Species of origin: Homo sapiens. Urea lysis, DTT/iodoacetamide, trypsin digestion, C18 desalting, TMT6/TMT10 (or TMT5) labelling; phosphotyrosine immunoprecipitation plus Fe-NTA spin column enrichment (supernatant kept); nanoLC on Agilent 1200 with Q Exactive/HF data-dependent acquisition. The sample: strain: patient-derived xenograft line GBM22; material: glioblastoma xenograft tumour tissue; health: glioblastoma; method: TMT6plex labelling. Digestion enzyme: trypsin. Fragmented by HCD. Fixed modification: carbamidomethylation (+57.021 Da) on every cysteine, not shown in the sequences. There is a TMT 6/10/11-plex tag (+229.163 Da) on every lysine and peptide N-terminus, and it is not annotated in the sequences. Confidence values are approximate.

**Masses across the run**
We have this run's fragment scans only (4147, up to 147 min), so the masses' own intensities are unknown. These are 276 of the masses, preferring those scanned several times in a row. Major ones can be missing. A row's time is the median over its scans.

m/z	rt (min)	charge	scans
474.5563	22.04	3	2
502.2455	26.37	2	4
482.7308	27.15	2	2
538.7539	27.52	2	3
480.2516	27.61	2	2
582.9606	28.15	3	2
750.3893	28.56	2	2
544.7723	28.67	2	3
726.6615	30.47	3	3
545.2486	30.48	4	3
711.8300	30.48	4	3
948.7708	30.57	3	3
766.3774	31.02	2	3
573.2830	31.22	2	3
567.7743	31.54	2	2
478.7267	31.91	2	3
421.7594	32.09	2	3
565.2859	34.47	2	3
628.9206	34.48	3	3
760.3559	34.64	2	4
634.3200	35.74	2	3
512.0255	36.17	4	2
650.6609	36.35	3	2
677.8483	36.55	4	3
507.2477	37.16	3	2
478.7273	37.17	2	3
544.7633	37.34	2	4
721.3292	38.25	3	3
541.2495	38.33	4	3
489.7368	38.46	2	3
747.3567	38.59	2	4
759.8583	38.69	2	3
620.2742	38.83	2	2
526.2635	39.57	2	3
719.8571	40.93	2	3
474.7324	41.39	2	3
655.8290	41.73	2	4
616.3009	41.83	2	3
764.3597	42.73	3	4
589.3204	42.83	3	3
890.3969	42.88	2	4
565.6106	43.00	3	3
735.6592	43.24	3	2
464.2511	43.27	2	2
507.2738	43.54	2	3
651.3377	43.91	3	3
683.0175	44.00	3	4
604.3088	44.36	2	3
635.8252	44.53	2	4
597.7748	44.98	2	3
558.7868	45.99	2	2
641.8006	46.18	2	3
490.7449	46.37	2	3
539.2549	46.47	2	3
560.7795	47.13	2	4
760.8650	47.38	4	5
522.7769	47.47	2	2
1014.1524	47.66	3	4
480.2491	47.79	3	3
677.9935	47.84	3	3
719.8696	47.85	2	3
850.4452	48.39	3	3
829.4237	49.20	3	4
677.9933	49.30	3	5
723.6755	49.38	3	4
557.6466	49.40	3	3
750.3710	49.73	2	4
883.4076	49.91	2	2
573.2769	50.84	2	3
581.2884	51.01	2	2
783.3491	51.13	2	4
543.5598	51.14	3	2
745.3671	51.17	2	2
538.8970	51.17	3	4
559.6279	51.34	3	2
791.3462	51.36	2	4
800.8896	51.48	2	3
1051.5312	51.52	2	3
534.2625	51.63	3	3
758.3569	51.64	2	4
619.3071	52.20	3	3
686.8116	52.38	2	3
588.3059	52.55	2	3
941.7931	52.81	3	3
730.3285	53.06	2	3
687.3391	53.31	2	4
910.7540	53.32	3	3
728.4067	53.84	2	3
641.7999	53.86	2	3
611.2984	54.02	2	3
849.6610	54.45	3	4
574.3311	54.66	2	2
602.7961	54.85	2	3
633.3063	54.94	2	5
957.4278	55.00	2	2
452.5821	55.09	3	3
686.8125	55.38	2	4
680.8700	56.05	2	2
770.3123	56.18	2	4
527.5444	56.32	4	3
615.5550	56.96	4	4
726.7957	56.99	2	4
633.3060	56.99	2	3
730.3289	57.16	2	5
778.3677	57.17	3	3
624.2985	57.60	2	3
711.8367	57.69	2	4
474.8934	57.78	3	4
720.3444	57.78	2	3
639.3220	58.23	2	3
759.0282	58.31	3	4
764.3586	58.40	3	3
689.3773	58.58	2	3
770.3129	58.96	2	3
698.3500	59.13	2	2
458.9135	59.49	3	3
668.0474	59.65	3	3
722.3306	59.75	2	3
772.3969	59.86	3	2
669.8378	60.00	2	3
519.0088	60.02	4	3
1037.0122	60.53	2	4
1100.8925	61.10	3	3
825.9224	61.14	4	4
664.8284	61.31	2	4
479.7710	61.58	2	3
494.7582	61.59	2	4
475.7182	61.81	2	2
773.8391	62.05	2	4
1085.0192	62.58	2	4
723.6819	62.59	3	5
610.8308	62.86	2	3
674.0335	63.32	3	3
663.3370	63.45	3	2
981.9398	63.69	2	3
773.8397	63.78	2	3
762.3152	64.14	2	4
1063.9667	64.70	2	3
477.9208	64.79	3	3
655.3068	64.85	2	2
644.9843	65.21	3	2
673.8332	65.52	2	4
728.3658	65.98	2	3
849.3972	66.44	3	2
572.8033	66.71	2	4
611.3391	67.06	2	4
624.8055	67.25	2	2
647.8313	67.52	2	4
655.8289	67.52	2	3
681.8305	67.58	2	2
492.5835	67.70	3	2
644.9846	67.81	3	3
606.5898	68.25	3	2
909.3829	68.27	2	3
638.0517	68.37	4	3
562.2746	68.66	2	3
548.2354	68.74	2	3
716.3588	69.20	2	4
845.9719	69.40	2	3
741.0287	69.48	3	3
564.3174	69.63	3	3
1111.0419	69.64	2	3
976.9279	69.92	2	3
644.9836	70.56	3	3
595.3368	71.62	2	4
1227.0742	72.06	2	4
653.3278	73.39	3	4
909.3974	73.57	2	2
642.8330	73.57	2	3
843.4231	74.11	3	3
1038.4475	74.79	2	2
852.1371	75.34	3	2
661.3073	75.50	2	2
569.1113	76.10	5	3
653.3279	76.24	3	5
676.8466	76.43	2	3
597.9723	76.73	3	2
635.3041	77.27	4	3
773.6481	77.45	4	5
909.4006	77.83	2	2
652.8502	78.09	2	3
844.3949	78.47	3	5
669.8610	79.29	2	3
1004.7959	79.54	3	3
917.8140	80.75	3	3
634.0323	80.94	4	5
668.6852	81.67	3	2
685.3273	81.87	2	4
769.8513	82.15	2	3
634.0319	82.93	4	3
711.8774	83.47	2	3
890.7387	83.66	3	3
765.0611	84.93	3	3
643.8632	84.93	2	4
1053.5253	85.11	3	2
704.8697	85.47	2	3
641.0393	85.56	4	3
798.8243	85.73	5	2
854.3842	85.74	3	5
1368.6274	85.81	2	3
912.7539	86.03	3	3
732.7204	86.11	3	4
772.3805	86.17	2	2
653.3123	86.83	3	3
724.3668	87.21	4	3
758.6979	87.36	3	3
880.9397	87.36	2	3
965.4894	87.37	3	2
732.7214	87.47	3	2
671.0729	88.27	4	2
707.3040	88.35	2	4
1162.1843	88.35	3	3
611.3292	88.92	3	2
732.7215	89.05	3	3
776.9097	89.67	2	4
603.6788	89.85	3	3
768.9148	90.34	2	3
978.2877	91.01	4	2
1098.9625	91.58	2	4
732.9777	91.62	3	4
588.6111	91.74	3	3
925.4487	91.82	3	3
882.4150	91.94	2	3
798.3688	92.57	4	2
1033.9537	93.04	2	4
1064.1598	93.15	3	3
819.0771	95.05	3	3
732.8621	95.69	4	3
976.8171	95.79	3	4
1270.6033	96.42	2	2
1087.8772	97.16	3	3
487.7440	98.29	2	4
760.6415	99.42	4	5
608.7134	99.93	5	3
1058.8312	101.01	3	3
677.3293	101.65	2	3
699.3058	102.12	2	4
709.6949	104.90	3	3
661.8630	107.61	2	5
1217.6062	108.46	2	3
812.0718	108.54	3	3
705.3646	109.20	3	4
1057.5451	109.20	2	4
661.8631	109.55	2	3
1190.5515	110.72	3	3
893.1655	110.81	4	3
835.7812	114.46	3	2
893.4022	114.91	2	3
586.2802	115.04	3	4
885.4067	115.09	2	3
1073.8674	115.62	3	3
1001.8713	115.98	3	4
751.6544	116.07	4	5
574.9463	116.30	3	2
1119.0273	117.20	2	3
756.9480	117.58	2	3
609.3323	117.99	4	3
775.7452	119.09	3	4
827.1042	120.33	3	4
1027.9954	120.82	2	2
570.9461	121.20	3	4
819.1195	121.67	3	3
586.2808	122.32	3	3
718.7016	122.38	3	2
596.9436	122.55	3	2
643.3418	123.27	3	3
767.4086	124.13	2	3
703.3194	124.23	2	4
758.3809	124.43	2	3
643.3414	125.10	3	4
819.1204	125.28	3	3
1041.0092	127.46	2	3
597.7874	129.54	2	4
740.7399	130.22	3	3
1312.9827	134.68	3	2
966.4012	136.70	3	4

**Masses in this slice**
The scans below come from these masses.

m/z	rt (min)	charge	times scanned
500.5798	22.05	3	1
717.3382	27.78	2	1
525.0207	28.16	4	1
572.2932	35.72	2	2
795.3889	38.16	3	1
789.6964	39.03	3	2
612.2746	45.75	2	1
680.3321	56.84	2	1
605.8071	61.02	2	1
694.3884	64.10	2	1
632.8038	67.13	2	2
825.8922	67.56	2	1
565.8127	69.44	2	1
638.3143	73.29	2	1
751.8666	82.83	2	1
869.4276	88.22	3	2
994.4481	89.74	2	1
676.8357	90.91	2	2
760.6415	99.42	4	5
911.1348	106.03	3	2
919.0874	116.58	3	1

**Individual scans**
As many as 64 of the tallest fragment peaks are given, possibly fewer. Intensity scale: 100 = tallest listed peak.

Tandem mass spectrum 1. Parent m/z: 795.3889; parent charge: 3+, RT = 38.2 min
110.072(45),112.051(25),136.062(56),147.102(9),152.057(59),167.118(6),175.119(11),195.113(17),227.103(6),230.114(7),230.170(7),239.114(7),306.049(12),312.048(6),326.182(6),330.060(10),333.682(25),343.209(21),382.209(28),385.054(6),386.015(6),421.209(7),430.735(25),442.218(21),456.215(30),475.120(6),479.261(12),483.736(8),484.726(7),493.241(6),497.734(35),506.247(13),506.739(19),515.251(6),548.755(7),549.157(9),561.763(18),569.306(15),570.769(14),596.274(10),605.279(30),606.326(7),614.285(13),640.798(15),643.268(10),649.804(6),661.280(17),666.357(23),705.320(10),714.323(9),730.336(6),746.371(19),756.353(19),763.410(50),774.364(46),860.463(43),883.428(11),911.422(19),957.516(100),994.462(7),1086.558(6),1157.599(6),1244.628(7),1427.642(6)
Peak annotations:
- y1 +R, 175.119
- y3 +PA, 343.209
- y5 +PE, 569.306
- y6 +P, 666.357
- y6²⁺, 333.682
- y7 +P, 763.410
- y7²⁺, 382.209
- y8 +P, 860.463
- y8²⁺, 430.735
- y9 +P, 957.516
- y9²⁺, 479.261
- y10 +E, 1086.558
- y11 +A, 1157.599
- y12 +S, 1244.628
- b3 +Y[+79.9663]ST, 661.280
- b4 +L, 774.364
- b5 +H, 911.422
- b5²⁺, 456.215
- b6²⁺ +T, 506.739
- b7²⁺ +Q, 570.769
- b8²⁺ +S, 614.285
- b9²⁺ +A, 649.804
- b10 +E, 1427.642
- b10²⁺, 714.323
- y3-NH3, 326.182
- b3-H2O, 643.268
- b4-H2O, 756.353
- b6-H2O, 994.462
- b6-H2O²⁺, 497.734
- b7-H2O²⁺, 561.763
- b8-H2O²⁺, 605.279
- b9-H2O²⁺, 640.798
- b10-H2O²⁺, 705.320
- a4, 746.371
- a5, 883.428
- int PP-CO, 167.118
- int PP, 195.113
- int EP, 227.103
- int TQ, 230.114
- int HT, 239.114
- int EPPP, 421.209
- H immonium, 110.072
- tag ion, 230.170
ID: Y[+79.9663]STLHTQSAEPPPPPEPAR (0.99)

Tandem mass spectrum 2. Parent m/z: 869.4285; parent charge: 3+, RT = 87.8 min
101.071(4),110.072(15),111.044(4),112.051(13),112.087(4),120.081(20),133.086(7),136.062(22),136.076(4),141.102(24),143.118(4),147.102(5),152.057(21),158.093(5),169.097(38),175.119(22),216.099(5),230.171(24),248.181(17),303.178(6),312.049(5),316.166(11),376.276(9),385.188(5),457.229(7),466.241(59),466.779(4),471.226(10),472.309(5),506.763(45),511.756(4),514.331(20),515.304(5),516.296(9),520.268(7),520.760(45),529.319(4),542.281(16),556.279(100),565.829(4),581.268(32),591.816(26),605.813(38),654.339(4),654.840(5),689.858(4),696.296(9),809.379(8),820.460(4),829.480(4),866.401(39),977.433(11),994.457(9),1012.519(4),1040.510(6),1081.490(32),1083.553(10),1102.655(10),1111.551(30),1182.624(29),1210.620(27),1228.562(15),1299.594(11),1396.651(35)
Peak annotations:
- y1 +R, 175.119
- y3 +GA, 303.178
- y4 +Y, 466.241
- y5 +D, 581.268
- y6 +D, 696.296
- y7 +L, 809.379
- y8 +G, 866.401
- y9 +Q, 994.457
- y10 +S, 1081.490
- y11 +F, 1228.562
- y12 +A, 1299.594
- y13 +P, 1396.651
- b2 +QR, 514.331
- b5²⁺ +PY[+79.9663]S, 471.226
- b6 +V, 1040.510
- b6²⁺, 520.760
- b7 +A, 1111.551
- b7²⁺, 556.279
- b8 +V, 1210.620
- b8²⁺, 605.813
- b9²⁺ +P, 654.339
- b10²⁺ +A, 689.858
- y1-NH3, 158.093
- y9-NH3, 977.433
- b6-H2O²⁺, 511.756
- a6, 1012.519
- a7, 1083.553
- a8, 1182.624
- int PA-CO, 141.102
- int PA, 169.097
- int SQ, 216.099
- int PAF, 316.166
- Q immonium, 101.071
- R-NH3 immonium, 112.087
- F immonium, 120.081
- Y immonium, 136.076
- tag ion, 230.171
- b9²⁺ isotope, 654.840
ID: QRPY[+79.9663]SVAVPAFSQGLDDYGAR (0.99)

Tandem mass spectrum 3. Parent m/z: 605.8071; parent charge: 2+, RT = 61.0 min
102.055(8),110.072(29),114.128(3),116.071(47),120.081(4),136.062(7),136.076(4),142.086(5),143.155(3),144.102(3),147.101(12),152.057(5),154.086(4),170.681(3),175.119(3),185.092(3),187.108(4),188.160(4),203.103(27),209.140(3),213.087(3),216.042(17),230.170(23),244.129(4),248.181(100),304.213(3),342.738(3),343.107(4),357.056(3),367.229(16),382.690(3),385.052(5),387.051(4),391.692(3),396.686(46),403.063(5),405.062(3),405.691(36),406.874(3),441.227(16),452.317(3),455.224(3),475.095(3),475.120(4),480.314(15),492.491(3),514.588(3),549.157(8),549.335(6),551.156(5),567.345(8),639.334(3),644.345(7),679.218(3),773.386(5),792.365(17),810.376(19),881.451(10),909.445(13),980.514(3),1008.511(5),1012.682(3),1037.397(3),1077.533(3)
Peak annotations:
- y1 +P, 116.071
- y2 +S, 203.103
- b1 +H, 367.229
- b2 +L, 480.314
- b3 +S, 567.345
- b4 +Y[+79.9663], 810.376
- b4²⁺, 405.691
- b5 +V, 909.445
- b5²⁺, 455.224
- b6 +V, 1008.511
- y2-H2O, 185.092
- b3-H2O, 549.335
- b4-H2O, 792.365
- b4-H2O²⁺, 396.686
- b7-H2O, 1077.533
- a2, 452.317
- a5, 881.451
- a6, 980.514
- int VS, 187.108
- int Y[+79.9663]V, 343.107
- H immonium, 110.072
- Y immonium, 136.076
- Y(ph) immonium, 216.042
- tag ion, 230.170
ID: HLSY[+79.9663]VVSP (0.99)

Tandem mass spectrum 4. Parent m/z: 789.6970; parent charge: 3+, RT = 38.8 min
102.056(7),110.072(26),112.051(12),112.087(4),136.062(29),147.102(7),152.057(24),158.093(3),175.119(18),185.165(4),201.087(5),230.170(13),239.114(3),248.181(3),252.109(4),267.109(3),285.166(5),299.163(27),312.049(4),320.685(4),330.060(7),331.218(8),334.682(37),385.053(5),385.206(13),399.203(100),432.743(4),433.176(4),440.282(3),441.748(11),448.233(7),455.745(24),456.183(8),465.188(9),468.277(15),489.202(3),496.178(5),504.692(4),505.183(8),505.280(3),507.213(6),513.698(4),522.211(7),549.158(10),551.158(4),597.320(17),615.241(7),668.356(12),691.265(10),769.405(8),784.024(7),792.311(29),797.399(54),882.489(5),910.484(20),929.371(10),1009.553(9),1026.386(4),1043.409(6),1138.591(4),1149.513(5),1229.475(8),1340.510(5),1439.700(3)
Peak annotations:
- y1 +R, 175.119
- y3 +CI, 448.233
- y4 +Y[+79.9663], 691.265
- y5 +T, 792.311
- y6 +H, 929.371
- y6²⁺, 465.188
- y7 +N, 1043.409
- y7²⁺, 522.211
- y9 +GE, 1229.475
- y9²⁺, 615.241
- b1 +T, 331.218
- b2 +H, 468.277
- b3 +E, 597.320
- b3²⁺, 299.163
- b4 +A, 668.356
- b4²⁺, 334.682
- b5 +E, 797.399
- b5²⁺, 399.203
- b6 +I, 910.484
- b6²⁺, 455.745
- b7 +V, 1009.553
- b7²⁺, 505.280
- b8 +E, 1138.591
- y1-NH3, 158.093
- y6-H2O²⁺, 456.183
- y7-NH3, 1026.386
- y7-NH3²⁺, 513.698
- y10-H2O, 1340.510
- a2, 440.282
- a5, 769.405
- a6, 882.489
- precursor-NH3³⁺, 784.024
- int EA, 201.087
- int HT, 239.114
- int NH, 252.109
- int HE, 267.109
- E immonium, 102.056
- H immonium, 110.072
- R-NH3 immonium, 112.087
- tag ion, 230.170
ID: THEAEIVEGENHTY[+79.9663]CIR (0.99)

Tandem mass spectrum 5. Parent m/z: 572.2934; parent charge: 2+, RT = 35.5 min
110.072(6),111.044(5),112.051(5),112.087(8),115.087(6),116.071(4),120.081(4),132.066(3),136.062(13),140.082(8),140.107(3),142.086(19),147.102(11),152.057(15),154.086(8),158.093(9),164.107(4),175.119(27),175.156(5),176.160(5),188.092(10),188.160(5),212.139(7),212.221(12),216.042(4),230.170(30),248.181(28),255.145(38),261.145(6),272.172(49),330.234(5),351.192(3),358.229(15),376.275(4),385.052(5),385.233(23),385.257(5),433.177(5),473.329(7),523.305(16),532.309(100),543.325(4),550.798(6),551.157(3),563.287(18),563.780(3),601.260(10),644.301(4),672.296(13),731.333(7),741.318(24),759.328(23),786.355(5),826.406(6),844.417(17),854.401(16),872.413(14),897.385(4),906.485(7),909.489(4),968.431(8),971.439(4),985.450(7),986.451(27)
Peak annotations:
- y1 +R, 175.119
- y2 +P, 272.172
- y3 +L, 385.257
- y5 +AS, 543.325
- y6 +Y[+79.9663], 786.355
- b1 +Q, 358.229
- b2 +Y[+79.9663], 601.260
- b3 +A, 672.296
- b4 +S, 759.328
- b5 +L, 872.413
- y1-NH3, 158.093
- y2-NH3, 255.145
- b4-H2O, 741.318
- b5-H2O, 854.401
- a1, 330.234
- a3, 644.301
- a4, 731.333
- a5, 844.417
- precursor-H3PO4²⁺, 523.305
- precursor-H2O²⁺, 563.287
- precursor-NH3²⁺, 563.780
- R-NH3 immonium, 112.087
- Y(ph) immonium, 216.042
- tag ion, 230.170
ID: QY[+79.9663]ASLPR (0.99)

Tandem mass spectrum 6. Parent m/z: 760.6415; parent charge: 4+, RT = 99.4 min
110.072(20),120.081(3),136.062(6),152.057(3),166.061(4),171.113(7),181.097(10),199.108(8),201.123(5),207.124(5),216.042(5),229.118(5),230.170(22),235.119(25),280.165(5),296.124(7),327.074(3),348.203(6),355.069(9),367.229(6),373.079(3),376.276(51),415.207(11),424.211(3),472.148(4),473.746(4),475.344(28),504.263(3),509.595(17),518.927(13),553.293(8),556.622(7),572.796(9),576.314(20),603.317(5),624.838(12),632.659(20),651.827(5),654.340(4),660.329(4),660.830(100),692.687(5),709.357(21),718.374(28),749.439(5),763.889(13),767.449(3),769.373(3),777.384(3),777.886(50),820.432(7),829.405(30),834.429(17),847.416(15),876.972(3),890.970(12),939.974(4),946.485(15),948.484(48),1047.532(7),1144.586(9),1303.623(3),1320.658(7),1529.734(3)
Peak annotations:
- y1 +K, 376.276
- y2 +V, 475.344
- y3 +Y[+79.9663], 718.374
- y4 +E, 847.416
- y4²⁺, 424.211
- y5 +V, 946.485
- y5²⁺, 473.746
- y6 +T, 1047.532
- y7 +P, 1144.586
- y7²⁺, 572.796
- b1 +H, 367.229
- b3 +GE, 553.293
- b4 +T, 654.340
- b8²⁺, 603.317
- b9 +D, 1320.658
- b9²⁺, 660.830
- b10²⁺ +P, 709.357
- b11²⁺ +H, 777.886
- b11³⁺, 518.927
- b12²⁺ +L, 834.429
- b12³⁺, 556.622
- b13²⁺ +L, 890.970
- b14²⁺ +D, 948.484
- b14³⁺, 632.659
- y4-H2O, 829.405
- y4-H2O²⁺, 415.207
- b9-NH3, 1303.623
- b9-H2O²⁺, 651.827
- b11-NH3²⁺, 769.373
- b14-NH3²⁺, 939.974
- int PT-CO, 171.113
- int PT-H2O, 181.097
- int PT, 199.108
- int TV, 201.123
- int PH-CO, 207.124
- int LD, 229.118
- int PH, 235.119
- int PHL, 348.203
- int EY[+79.9663]-H2O, 355.069
- int EY[+79.9663], 373.079
- int VEY[+79.9663], 472.148
- int PHLLD, 576.314
- H immonium, 110.072
- F immonium, 120.081
- Y(ph) immonium, 216.042
- tag ion, 230.170
ID: HGETFTFRDPHLLDPTVEY[+79.9663]VK (0.99)

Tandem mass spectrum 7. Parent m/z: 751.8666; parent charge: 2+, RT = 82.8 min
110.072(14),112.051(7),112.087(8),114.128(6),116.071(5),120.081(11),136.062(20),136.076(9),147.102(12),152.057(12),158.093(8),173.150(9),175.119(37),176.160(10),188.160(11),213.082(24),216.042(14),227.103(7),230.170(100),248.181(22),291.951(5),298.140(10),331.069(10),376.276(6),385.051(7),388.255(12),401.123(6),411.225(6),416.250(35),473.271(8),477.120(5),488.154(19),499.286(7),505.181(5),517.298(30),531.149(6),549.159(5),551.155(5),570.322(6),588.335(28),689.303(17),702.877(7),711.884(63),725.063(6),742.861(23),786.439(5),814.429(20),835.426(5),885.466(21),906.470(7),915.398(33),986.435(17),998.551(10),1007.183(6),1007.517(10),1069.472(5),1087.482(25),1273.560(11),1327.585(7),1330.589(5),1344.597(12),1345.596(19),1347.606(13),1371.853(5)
Peak annotations:
- y1 +R, 175.119
- y3 +SY[+79.9663], 505.181
- y5 +AI, 689.303
- y7 +PE, 915.398
- y8 +A, 986.435
- y9 +T, 1087.482
- b1 +W, 416.250
- b2 +T, 517.298
- b3 +A, 588.335
- b5 +PE, 814.429
- b6 +A, 885.466
- b7 +I, 998.551
- y1-NH3, 158.093
- y2-NH3, 401.123
- y3-NH3, 488.154
- y9-H2O, 1069.472
- b2-H2O, 499.286
- b3-H2O, 570.322
- a1, 388.255
- a5, 786.439
- precursor-H3PO4²⁺, 702.877
- precursor-H2O²⁺, 742.861
- int PE, 227.103
- int APE, 298.140
- int SY[+79.9663], 331.069
- int PEAI, 411.225
- R-NH3 immonium, 112.087
- Y immonium, 136.076
- Y(ph) immonium, 216.042
- tag ion, 230.170
ID: WTAPEAISY[+79.9663]R (0.99)

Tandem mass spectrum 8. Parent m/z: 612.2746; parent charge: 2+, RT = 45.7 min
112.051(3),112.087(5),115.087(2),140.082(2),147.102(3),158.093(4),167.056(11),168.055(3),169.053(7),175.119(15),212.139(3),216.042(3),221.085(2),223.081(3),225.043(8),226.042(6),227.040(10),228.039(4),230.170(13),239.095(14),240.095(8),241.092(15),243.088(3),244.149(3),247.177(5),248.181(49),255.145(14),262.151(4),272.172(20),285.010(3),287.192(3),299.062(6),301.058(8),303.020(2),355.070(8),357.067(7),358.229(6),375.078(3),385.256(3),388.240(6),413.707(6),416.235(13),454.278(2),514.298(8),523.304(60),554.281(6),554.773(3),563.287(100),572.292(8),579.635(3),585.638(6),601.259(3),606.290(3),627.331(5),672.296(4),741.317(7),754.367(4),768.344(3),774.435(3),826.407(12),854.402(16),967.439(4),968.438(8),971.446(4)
Against scan 5, the neutral mass is about 79.96 Da heavier. Shared peaks include scan 5's b1, b2, b3, y1, y2 and y3.
Peak annotations:
- y1 +R, 175.119
- y2 +P, 272.172
- y3 +L, 385.256
- b1 +Q, 358.229
- b2 +Y[+79.9663], 601.259
- b3 +A, 672.296
- y1-NH3, 158.093
- y2-NH3, 255.145
- y4-H3PO4, 454.278
- y6-H3PO4, 768.344
- b4-H3PO4, 741.317
- b5-H3PO4, 854.402
- precursor-H3PO4²⁺, 563.287
- R-NH3 immonium, 112.087
- Y(ph) immonium, 216.042
- tag ion, 230.170
ID: QY[+79.9663]AS[+79.9663]LPR (0.99)

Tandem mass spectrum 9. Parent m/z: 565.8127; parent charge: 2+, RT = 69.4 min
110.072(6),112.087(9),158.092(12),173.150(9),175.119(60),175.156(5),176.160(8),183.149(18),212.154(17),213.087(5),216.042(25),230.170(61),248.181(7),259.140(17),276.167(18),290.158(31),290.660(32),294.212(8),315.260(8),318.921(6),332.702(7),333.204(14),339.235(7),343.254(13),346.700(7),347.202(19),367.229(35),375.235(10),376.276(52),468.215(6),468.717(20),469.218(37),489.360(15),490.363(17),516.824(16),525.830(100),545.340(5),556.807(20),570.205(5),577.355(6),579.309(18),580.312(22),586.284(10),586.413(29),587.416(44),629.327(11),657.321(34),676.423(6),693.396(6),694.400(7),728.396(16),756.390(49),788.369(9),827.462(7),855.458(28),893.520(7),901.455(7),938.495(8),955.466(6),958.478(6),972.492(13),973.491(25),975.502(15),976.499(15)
Peak annotations:
- y1 +R, 175.119
- y2 +T, 276.167
- y3 +V, 375.235
- y5 +AV, 545.340
- y6 +Y[+79.9663], 788.369
- b1 +L, 343.254
- b2 +Y[+79.9663], 586.284
- b3 +A, 657.321
- b4 +V, 756.390
- b5 +V, 855.458
- y1-NH3, 158.092
- y2-NH3, 259.140
- b6-H2O, 938.495
- a1, 315.260
- a3, 629.327
- a4, 728.396
- a5, 827.462
- precursor-H3PO4²⁺, 516.824
- precursor-H2O²⁺, 556.807
- R-NH3 immonium, 112.087
- Y(ph) immonium, 216.042
- tag ion, 230.170
ID: LY[+79.9663]AVVTR (0.99)

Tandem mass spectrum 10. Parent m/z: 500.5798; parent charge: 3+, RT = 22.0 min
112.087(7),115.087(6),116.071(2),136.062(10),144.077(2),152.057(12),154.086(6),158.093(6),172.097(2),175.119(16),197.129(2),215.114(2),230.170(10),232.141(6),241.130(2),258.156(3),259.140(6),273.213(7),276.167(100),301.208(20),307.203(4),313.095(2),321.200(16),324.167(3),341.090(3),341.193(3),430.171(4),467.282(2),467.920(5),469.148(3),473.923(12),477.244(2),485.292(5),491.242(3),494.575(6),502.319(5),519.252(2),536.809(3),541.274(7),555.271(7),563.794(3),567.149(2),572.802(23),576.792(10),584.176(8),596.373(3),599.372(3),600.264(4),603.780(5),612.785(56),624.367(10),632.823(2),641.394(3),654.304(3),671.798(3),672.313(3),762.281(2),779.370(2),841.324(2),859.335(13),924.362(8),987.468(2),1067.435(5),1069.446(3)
Peak annotations:
- y1 +R, 175.119
- y2 +T, 276.167
- y4 +QD, 519.252
- y5 +Y[+79.9663], 762.281
- y6 +P, 859.335
- y6²⁺, 430.171
- y9²⁺ +PSR, 600.264
- b1 +A, 301.208
- b3 +PS, 485.292
- b4 +R, 641.394
- b4²⁺, 321.200
- b6²⁺ +PY[+79.9663], 491.242
- b7²⁺ +Q, 555.271
- b8²⁺ +D, 612.785
- y1-NH3, 158.093
- y2-H2O, 258.156
- y2-NH3, 259.140
- y6-H2O, 841.324
- b3-H2O, 467.282
- b4-NH3, 624.367
- b8-H2O²⁺, 603.780
- b9-H2O²⁺, 654.304
- a1, 273.213
- precursor-H3PO4³⁺, 467.920
- precursor-H2O³⁺, 494.575
- int PY[+79.9663]-CO, 313.095
- int PY[+79.9663], 341.090
- int PSR, 341.193
- int PY[+79.9663]Q, 469.148
- int PY[+79.9663]QD, 584.176
- R-NH3 immonium, 112.087
- tag ion, 230.170
ID: APSRPY[+79.9663]QDTR (0.99)

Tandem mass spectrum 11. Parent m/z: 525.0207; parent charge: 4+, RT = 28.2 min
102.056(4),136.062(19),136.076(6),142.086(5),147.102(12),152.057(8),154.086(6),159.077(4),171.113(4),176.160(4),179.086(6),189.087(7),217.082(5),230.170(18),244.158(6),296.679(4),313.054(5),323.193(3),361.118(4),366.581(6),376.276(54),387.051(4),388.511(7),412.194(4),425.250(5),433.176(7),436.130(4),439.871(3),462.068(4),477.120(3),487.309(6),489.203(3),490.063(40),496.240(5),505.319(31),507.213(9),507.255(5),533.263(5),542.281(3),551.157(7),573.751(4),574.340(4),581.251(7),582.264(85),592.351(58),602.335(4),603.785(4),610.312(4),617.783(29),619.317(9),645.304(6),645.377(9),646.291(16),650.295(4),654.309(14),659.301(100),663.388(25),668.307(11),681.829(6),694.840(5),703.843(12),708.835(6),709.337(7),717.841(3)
Peak annotations:
- y1 +K, 376.276
- y2 +E, 505.319
- y3 +S, 592.351
- y3²⁺, 296.679
- y4 +A, 663.388
- b4²⁺, 412.194
- b6²⁺ +PA, 496.240
- b8²⁺ +GD, 582.264
- b8³⁺, 388.511
- b9²⁺ +A, 617.783
- b10²⁺ +T, 668.307
- b11²⁺ +V, 717.841
- y2-H2O, 487.309
- y2-H2O²⁺, 244.158
- y3-H2O, 574.340
- y4-H2O, 645.377
- y4-H2O²⁺, 323.193
- b8-NH3²⁺, 573.751
- b10-H2O²⁺, 659.301
- b11-H2O²⁺, 708.835
- int AS, 159.077
- int VA, 171.113
- int SE-CO, 189.087
- int SE, 217.082
- E immonium, 102.056
- Y immonium, 136.076
- tag ion, 230.170
- b11-H2O²⁺ isotope, 709.337
ID: HY[+79.9663]RGPAGDATVASEK (0.99)

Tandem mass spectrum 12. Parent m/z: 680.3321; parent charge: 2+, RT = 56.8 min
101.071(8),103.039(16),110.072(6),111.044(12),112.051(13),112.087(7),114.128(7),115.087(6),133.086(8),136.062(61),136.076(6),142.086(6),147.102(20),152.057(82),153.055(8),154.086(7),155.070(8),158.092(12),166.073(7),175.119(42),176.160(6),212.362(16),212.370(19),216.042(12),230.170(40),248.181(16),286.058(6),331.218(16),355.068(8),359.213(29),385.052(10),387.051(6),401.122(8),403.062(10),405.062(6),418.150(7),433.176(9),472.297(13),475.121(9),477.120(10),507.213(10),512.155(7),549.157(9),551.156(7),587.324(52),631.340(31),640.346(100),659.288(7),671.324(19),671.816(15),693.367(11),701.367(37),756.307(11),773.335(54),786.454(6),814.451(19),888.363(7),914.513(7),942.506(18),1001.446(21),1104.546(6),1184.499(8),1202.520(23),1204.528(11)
Peak annotations:
- y1 +R, 175.119
- y2 +Y[+79.9663], 418.150
- y4 +LQ, 659.288
- y5 +N, 773.335
- y6 +D, 888.363
- y7 +L, 1001.446
- b1 +E, 359.213
- b2 +L, 472.297
- b3 +D, 587.324
- b4 +N, 701.367
- b5 +L, 814.451
- b6 +Q, 942.506
- y1-NH3, 158.092
- y2-NH3, 401.122
- y5-NH3, 756.307
- a1, 331.218
- a5, 786.454
- a6, 914.513
- precursor-H3PO4²⁺, 631.340
- precursor-H2O²⁺, 671.324
- precursor-NH3²⁺, 671.816
- Q immonium, 101.071
- R-NH3 immonium, 112.087
- Y immonium, 136.076
- Y(ph) immonium, 216.042
- tag ion, 230.170
ID: ELDNLQY[+79.9663]R (0.99)

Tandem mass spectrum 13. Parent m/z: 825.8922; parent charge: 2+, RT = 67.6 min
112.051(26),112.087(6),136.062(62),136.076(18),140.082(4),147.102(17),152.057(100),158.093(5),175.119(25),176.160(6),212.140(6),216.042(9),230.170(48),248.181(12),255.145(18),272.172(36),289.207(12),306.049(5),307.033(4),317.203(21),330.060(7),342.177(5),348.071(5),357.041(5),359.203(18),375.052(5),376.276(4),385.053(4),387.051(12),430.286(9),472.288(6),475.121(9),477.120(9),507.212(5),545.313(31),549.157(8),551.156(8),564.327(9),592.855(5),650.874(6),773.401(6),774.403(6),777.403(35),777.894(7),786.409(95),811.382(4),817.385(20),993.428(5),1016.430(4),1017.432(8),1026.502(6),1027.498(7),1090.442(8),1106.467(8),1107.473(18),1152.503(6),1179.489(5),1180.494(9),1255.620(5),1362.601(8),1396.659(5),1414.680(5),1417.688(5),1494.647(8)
Peak annotations:
- y1 +R, 175.119
- y2 +P, 272.172
- y3 +S, 359.203
- y4 +I, 472.288
- y9, 1106.467
- b1 +S, 317.203
- b2 +L, 430.286
- b3 +D, 545.313
- b6 +NGG, 773.401
- b7 +Y[+79.9663], 1016.430
- b8 +Y, 1179.489
- y1-NH3, 158.093
- y2-NH3, 255.145
- y3-NH3, 342.177
- a1, 289.207
- R-NH3 immonium, 112.087
- Y immonium, 136.076
- Y(ph) immonium, 216.042
- tag ion, 230.170
ID: SLDNGGY[+79.9663]YISPR (0.95) or SLDNGGYY[+79.9663]ISPR (0.05)
The doubt is over which residue is modified.

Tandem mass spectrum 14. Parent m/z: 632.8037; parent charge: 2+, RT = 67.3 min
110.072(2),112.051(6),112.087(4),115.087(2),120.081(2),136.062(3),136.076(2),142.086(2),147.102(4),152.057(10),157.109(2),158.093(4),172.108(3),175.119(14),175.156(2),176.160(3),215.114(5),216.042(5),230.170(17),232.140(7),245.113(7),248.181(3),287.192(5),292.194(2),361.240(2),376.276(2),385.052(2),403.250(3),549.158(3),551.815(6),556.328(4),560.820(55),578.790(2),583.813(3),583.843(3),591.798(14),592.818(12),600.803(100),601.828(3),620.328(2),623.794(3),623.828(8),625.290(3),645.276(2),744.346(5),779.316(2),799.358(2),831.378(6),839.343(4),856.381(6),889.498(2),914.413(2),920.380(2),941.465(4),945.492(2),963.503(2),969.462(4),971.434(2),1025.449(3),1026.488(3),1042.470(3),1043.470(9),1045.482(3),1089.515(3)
Peak annotations:
- y1 +R, 175.119
- y2 +G, 232.140
- y5 +Y[+79.9663]GL, 645.276
- y6 +V, 744.346
- y7 +S, 831.378
- b1 +G, 287.192
- b4 +M[+15.9949]SV, 620.328
- b6 +Y[+79.9663]G, 920.380
- y1-H2O, 157.109
- y1-NH3, 158.093
- y2-NH3, 215.114
- y8-CH4SO, 914.413
- b4-CH4SO, 556.328
- b5-CH4SO, 799.358
- b6-CH4SO, 856.381
- b7-CH4SO, 969.462
- b8-CH4SO, 1026.488
- precursor-H3PO4²⁺, 583.813
- precursor-CH4SO²⁺, 600.803
- precursor-H2O²⁺, 623.794
- R-NH3 immonium, 112.087
- Y immonium, 136.076
- Y(ph) immonium, 216.042
- tag ion, 230.170
ID: GM[+15.9949]SVY[+79.9663]GLGR (0.90)

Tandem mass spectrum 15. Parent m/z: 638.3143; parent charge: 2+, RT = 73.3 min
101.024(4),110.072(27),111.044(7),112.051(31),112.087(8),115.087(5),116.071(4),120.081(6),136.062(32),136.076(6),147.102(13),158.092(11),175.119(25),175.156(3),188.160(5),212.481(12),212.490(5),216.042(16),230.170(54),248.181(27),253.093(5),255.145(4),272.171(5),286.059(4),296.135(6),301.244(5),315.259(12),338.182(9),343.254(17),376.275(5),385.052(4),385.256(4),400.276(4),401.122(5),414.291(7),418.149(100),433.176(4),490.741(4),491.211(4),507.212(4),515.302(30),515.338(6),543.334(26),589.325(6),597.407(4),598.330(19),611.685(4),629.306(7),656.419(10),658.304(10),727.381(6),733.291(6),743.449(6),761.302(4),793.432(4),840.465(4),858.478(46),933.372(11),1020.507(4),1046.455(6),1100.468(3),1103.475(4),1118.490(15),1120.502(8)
Peak annotations:
- y1 +R, 175.119
- y2 +Y[+79.9663], 418.149
- y5 +LSD, 733.291
- y7 +AE, 933.372
- b1 +L, 343.254
- b2 +A, 414.291
- b3 +E, 543.334
- b4 +L, 656.419
- b5 +S, 743.449
- b6 +D, 858.478
- y1-NH3, 158.092
- y2-NH3, 401.122
- b6-H2O, 840.465
- a1, 315.259
- a3, 515.338
- precursor-H3PO4²⁺, 589.325
- precursor-H2O²⁺, 629.306
- R-NH3 immonium, 112.087
- Y immonium, 136.076
- Y(ph) immonium, 216.042
- tag ion, 230.170
ID: LAELSDY[+79.9663]R (0.99)

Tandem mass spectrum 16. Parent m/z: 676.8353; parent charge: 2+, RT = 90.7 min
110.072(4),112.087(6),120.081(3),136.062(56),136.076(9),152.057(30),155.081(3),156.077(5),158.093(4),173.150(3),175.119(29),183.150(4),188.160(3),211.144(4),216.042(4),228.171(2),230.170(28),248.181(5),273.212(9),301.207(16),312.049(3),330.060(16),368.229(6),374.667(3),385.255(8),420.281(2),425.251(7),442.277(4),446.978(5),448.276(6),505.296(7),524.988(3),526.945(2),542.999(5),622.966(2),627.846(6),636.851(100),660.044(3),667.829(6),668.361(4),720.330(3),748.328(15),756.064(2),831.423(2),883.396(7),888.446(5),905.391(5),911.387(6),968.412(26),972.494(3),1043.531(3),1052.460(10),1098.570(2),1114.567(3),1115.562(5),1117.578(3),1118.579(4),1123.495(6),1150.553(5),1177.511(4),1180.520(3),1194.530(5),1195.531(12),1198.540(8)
Peak annotations:
- y1 +R, 175.119
- y3 +PL, 385.255
- y4 +G, 442.277
- y7 +GY[+79.9663]Y, 905.391
- y8 +F, 1052.460
- b1 +A, 301.207
- b2 +F, 448.276
- b3 +G, 505.296
- b4 +Y[+79.9663], 748.328
- b5 +Y, 911.387
- b6 +G, 968.412
- y1-NH3, 158.093
- y3-NH3, 368.229
- y4-NH3, 425.251
- a1, 273.212
- a2, 420.281
- a4, 720.330
- a5, 883.396
- precursor-H3PO4²⁺, 627.846
- precursor-H2O²⁺, 667.829
- R-NH3 immonium, 112.087
- F immonium, 120.081
- Y immonium, 136.076
- Y(ph) immonium, 216.042
- tag ion, 230.170
ID: AFGY[+79.9663]YGPLR (0.90) or AFGYY[+79.9663]GPLR (0.10)
The doubt is over which residue is modified.

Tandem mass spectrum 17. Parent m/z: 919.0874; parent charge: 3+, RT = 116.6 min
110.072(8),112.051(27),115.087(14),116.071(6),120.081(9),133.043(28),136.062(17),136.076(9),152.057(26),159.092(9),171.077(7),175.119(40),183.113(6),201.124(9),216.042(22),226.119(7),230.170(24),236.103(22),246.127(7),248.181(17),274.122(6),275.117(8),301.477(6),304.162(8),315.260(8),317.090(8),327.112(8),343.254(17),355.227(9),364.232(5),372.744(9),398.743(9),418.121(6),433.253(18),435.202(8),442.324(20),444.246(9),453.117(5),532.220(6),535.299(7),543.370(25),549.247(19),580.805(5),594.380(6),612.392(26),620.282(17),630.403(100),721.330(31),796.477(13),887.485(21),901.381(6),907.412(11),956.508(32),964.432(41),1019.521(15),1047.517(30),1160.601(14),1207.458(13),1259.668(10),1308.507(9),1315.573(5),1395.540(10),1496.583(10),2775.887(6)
Peak annotations:
- y1 +R, 175.119
- y2 +E, 304.162
- y3 +M, 435.202
- y4 +N, 549.247
- y5 +A, 620.282
- y6 +T, 721.330
- y7 +W, 907.412
- y8 +G, 964.432
- y9 +Y[+79.9663], 1207.458
- y10 +T, 1308.507
- y11 +S, 1395.540
- y12 +T, 1496.583
- b1 +L, 343.254
- b2 +V, 442.324
- b3 +T, 543.370
- b4 +S, 630.403
- b6 +PC, 887.485
- b7 +C, 1047.517
- b8 +I, 1160.601
- b9 +V, 1259.668
- y4-NH3, 532.220
- b4-H2O, 612.392
- a1, 315.260
- a7, 1019.521
- int VT-H2O, 183.113
- int VT, 201.124
- int CI-CO, 246.127
- int CI, 274.122
- int PCC, 418.121
- C(cam) immonium, 133.043
- Y immonium, 136.076
- W immonium, 159.092
- Y(ph) immonium, 216.042
- tag ion, 230.170
ID: LVTSPCCIVTSTY[+79.9663]GWTANMER (0.99)

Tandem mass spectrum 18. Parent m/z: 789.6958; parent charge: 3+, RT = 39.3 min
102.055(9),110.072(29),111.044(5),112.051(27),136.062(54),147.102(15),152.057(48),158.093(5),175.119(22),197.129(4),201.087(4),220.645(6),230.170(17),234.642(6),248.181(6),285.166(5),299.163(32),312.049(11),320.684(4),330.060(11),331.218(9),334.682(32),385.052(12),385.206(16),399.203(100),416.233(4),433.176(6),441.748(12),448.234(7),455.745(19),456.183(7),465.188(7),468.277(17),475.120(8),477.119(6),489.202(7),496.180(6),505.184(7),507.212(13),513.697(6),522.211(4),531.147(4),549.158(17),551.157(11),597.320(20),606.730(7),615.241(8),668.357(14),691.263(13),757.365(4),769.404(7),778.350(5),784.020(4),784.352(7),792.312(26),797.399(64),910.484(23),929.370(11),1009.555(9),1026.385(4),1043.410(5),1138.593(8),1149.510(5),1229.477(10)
Same precursor as scan 4 and at about the same time. Recurring here: scan 4's y4, y5, y6, y6²⁺, y7, y7²⁺, y9 and y9²⁺.
Peak annotations:
- y1 +R, 175.119
- y3 +CI, 448.234
- y4 +Y[+79.9663], 691.263
- y5 +T, 792.312
- y6 +H, 929.370
- y6²⁺, 465.188
- y7 +N, 1043.410
- y7²⁺, 522.211
- y9 +GE, 1229.477
- y9²⁺, 615.241
- b1 +T, 331.218
- b2 +H, 468.277
- b2²⁺, 234.642
- b3 +E, 597.320
- b3²⁺, 299.163
- b4 +A, 668.357
- b4²⁺, 334.682
- b5 +E, 797.399
- b5²⁺, 399.203
- b6 +I, 910.484
- b6²⁺, 455.745
- b7 +V, 1009.555
- b8 +E, 1138.593
- y1-NH3, 158.093
- y6-H2O²⁺, 456.183
- y7-NH3, 1026.385
- y7-NH3²⁺, 513.697
- y9-NH3²⁺, 606.730
- a5, 769.404
- precursor-NH3³⁺, 784.020
- int EA, 201.087
- E immonium, 102.055
- H immonium, 110.072
- tag ion, 230.170
- precursor-NH3³⁺ isotope, 784.352
ID: THEAEIVEGENHTY[+79.9663]CIR (0.99)

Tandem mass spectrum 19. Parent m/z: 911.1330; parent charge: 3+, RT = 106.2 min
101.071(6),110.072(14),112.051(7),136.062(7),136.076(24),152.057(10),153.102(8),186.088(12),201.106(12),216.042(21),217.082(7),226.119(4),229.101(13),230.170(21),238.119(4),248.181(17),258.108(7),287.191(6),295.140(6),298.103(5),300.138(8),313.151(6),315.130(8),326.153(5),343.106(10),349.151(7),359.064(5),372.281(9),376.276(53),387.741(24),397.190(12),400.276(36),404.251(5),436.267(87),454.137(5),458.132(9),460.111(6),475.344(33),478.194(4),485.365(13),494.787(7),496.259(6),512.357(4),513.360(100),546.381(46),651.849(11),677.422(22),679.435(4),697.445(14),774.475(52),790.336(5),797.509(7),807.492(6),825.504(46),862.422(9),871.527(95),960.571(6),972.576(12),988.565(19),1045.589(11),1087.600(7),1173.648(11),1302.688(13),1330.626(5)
Peak annotations:
- y1 +K, 376.276
- y2 +V, 475.344
- y3 +A, 546.381
- y4 +M, 677.422
- y5 +P, 774.475
- y5²⁺, 387.741
- y6 +P, 871.527
- y6²⁺, 436.267
- y7 +T, 972.576
- y8 +D, 1087.600
- y9 +Y[+79.9663], 1330.626
- b1 +G, 287.191
- b2 +L, 400.276
- b3 +L, 513.360
- b5 +PS, 697.445
- b6 +Q, 825.504
- b7 +Y, 988.565
- b8 +G, 1045.589
- b9 +Q, 1173.648
- b10 +E, 1302.688
- b5-H2O, 679.435
- b6-H2O, 807.492
- a2, 372.281
- a3, 485.365
- a6, 797.509
- a7, 960.571
- int GQ, 186.088
- int PM-CO, 201.106
- int DT, 217.082
- int PM, 229.101
- int QE, 258.108
- int PSQ-H2O, 295.140
- int PMA, 300.138
- int PSQ, 313.151
- int GQE, 315.130
- int PPM, 326.153
- int VY[+79.9663], 343.106
- int QYG, 349.151
- int Y[+79.9663]D, 359.064
- int PPMA, 397.190
- int VY[+79.9663]D, 458.132
- int Y[+79.9663]DT, 460.111
- int YGQE, 478.194
- int PPMAV, 496.259
- Q immonium, 101.071
- Y immonium, 136.076
- Y(ph) immonium, 216.042
- tag ion, 230.170
ID: GLLPSQYGQEVY[+79.9663]DTPPMAVK (0.99)

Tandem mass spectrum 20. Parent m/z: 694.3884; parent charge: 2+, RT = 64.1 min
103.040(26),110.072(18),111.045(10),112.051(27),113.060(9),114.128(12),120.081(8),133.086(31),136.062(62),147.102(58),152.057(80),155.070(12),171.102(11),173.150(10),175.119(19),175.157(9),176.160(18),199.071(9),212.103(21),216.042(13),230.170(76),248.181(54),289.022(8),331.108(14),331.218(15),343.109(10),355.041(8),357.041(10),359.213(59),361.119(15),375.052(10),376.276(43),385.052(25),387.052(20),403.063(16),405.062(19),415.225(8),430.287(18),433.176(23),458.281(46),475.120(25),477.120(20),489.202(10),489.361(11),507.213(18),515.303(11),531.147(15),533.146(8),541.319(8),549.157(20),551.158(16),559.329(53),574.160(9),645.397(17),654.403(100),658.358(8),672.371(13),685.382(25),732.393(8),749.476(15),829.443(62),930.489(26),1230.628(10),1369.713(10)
Peak annotations:
- y1 +K, 376.276
- y2 +I, 489.361
- y3 +Y[+79.9663], 732.393
- y4 +P, 829.443
- y4²⁺, 415.225
- y5 +T, 930.489
- b1 +E, 359.213
- b2 +V, 458.281
- b3 +T, 559.329
- b3-H2O, 541.319
- a1, 331.218
- a2, 430.287
- precursor-H3PO4²⁺, 645.397
- precursor-H2O²⁺, 685.382
- Y(ph) immonium, 216.042
- tag ion, 230.170
ID: EVTPY[+79.9663]IK (0.99)

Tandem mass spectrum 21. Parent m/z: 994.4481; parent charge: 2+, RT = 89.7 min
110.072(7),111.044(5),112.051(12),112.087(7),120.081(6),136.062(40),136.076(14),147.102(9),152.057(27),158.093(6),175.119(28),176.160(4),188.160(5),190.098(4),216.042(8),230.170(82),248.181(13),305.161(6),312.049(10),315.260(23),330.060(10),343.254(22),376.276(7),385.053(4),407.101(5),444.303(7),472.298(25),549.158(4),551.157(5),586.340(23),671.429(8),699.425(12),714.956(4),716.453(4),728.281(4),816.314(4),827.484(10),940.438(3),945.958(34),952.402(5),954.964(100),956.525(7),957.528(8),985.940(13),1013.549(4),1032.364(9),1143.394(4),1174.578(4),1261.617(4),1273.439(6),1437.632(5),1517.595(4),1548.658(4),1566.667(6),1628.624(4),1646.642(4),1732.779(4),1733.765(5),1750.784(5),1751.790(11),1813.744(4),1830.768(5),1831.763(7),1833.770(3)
Peak annotations:
- y1 +R, 175.119
- y4 +Y[+79.9663]YF, 728.281
- y7 +GCS, 1032.364
- b1 +I, 343.254
- b2 +E, 472.298
- b3 +N, 586.340
- b4 +L, 699.425
- b5 +Q, 827.484
- b6 +E, 956.525
- b7 +G, 1013.549
- y1-NH3, 158.093
- y2-NH3, 305.161
- y8-H2O, 1143.394
- y12-NH3, 1628.624
- a1, 315.260
- a2, 444.303
- a4, 671.429
- precursor-NH3²⁺, 985.940
- R-NH3 immonium, 112.087
- F immonium, 120.081
- Y immonium, 136.076
- Y(ph) immonium, 216.042
- tag ion, 230.170
- b6 isotope, 957.528
ID: IENLQEGCSY[+79.9663]YFR (0.65) or IENLQEGCSYY[+79.9663]FR (0.35)
The doubt is over which residue is modified.

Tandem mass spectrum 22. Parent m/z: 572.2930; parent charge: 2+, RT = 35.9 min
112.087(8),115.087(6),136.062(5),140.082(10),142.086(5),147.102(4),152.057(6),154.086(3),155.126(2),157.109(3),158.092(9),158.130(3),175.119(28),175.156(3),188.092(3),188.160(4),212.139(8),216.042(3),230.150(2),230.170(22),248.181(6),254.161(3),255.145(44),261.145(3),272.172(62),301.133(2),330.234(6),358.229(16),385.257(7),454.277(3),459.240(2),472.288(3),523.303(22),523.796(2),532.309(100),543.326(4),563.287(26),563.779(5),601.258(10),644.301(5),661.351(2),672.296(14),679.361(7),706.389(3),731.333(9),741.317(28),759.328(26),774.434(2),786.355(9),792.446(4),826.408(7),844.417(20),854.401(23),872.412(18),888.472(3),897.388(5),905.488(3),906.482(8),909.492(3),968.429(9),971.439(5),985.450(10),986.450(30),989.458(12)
The same precursor as scan 5 and at about the same time. Shared peaks include that scan's b3, b4, b5, y1, y2, y3, y5 and y6.
Peak annotations:
- y1 +R, 175.119
- y2 +P, 272.172
- y3 +L, 385.257
- y4 +S, 472.288
- y5 +A, 543.326
- y6 +Y[+79.9663], 786.355
- b1 +Q, 358.229
- b2 +Y[+79.9663], 601.258
- b3 +A, 672.296
- b4 +S, 759.328
- b5 +L, 872.412
- y1-H2O, 157.109
- y1-NH3, 158.092
- y2-H2O, 254.161
- y2-NH3, 255.145
- y4-H2O, 454.277
- b4-H2O, 741.317
- b5-H2O, 854.401
- a1, 330.234
- a3, 644.301
- a4, 731.333
- a5, 844.417
- precursor-H3PO4²⁺, 523.303
- precursor-H2O²⁺, 563.287
- precursor-NH3²⁺, 563.779
- R-NH3 immonium, 112.087
- Y(ph) immonium, 216.042
- tag ion, 230.170
ID: QY[+79.9663]ASLPR (0.99)

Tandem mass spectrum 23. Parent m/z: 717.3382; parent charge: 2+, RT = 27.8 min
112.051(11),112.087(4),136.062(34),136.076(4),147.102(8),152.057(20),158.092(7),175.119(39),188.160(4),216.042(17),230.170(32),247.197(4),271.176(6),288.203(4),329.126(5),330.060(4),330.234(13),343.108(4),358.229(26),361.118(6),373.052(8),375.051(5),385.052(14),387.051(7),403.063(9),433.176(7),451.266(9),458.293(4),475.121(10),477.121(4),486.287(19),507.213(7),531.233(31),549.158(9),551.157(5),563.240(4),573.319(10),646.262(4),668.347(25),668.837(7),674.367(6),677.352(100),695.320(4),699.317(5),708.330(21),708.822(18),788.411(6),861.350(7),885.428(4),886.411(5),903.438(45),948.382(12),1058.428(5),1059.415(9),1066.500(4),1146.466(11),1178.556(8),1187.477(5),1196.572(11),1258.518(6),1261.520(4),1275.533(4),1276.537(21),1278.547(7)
Peak annotations:
- y1 +R, 175.119
- y2 +I, 288.203
- y3 +Y[+79.9663], 531.233
- y4 +D, 646.262
- y6 +TN, 861.350
- y7 +S, 948.382
- b1 +Q, 358.229
- b2 +Q, 486.287
- b3 +S, 573.319
- b4 +T, 674.367
- b5 +N, 788.411
- b6 +D, 903.438
- b7 +Y[+79.9663], 1146.466
- y1-NH3, 158.092
- y2-NH3, 271.176
- y8-H2O, 1058.428
- y8-NH3, 1059.415
- b6-H2O, 885.428
- b6-NH3, 886.411
- a1, 330.234
- a2, 458.293
- precursor-H3PO4²⁺, 668.347
- precursor-H2O²⁺, 708.330
- precursor-NH3²⁺, 708.822
- R-NH3 immonium, 112.087
- Y immonium, 136.076
- Y(ph) immonium, 216.042
- tag ion, 230.170
ID: QQSTNDY[+79.9663]IR (0.99)

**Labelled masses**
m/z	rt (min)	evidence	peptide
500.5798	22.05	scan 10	APSRPY[+79.9663]QDTR
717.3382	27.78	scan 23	QQSTNDY[+79.9663]IR
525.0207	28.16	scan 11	HY[+79.9663]RGPAGDATVASEK
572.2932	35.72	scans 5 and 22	QY[+79.9663]ASLPR
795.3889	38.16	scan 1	Y[+79.9663]STLHTQSAEPPPPPEPAR
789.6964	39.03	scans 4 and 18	THEAEIVEGENHTY[+79.9663]CIR
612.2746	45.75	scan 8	QY[+79.9663]AS[+79.9663]LPR
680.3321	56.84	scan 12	ELDNLQY[+79.9663]R
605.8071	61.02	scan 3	HLSY[+79.9663]VVSP
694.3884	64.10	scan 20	EVTPY[+79.9663]IK
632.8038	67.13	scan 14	GM[+15.9949]SVY[+79.9663]GLGR
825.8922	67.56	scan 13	SLDNGGY[+79.9663]YISPR (site uncertain)
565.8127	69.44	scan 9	LY[+79.9663]AVVTR
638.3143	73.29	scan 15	LAELSDY[+79.9663]R
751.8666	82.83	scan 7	WTAPEAISY[+79.9663]R
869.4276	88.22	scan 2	QRPY[+79.9663]SVAVPAFSQGLDDYGAR
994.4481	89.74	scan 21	IENLQEGCSY[+79.9663]YFR (site uncertain)
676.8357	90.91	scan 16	AFGY[+79.9663]YGPLR (site uncertain)
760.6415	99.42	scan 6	HGETFTFRDPHLLDPTVEY[+79.9663]VK
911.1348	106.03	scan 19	GLLPSQYGQEVY[+79.9663]DTPPMAVK
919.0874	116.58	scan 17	LVTSPCCIVTSTY[+79.9663]GWTANMER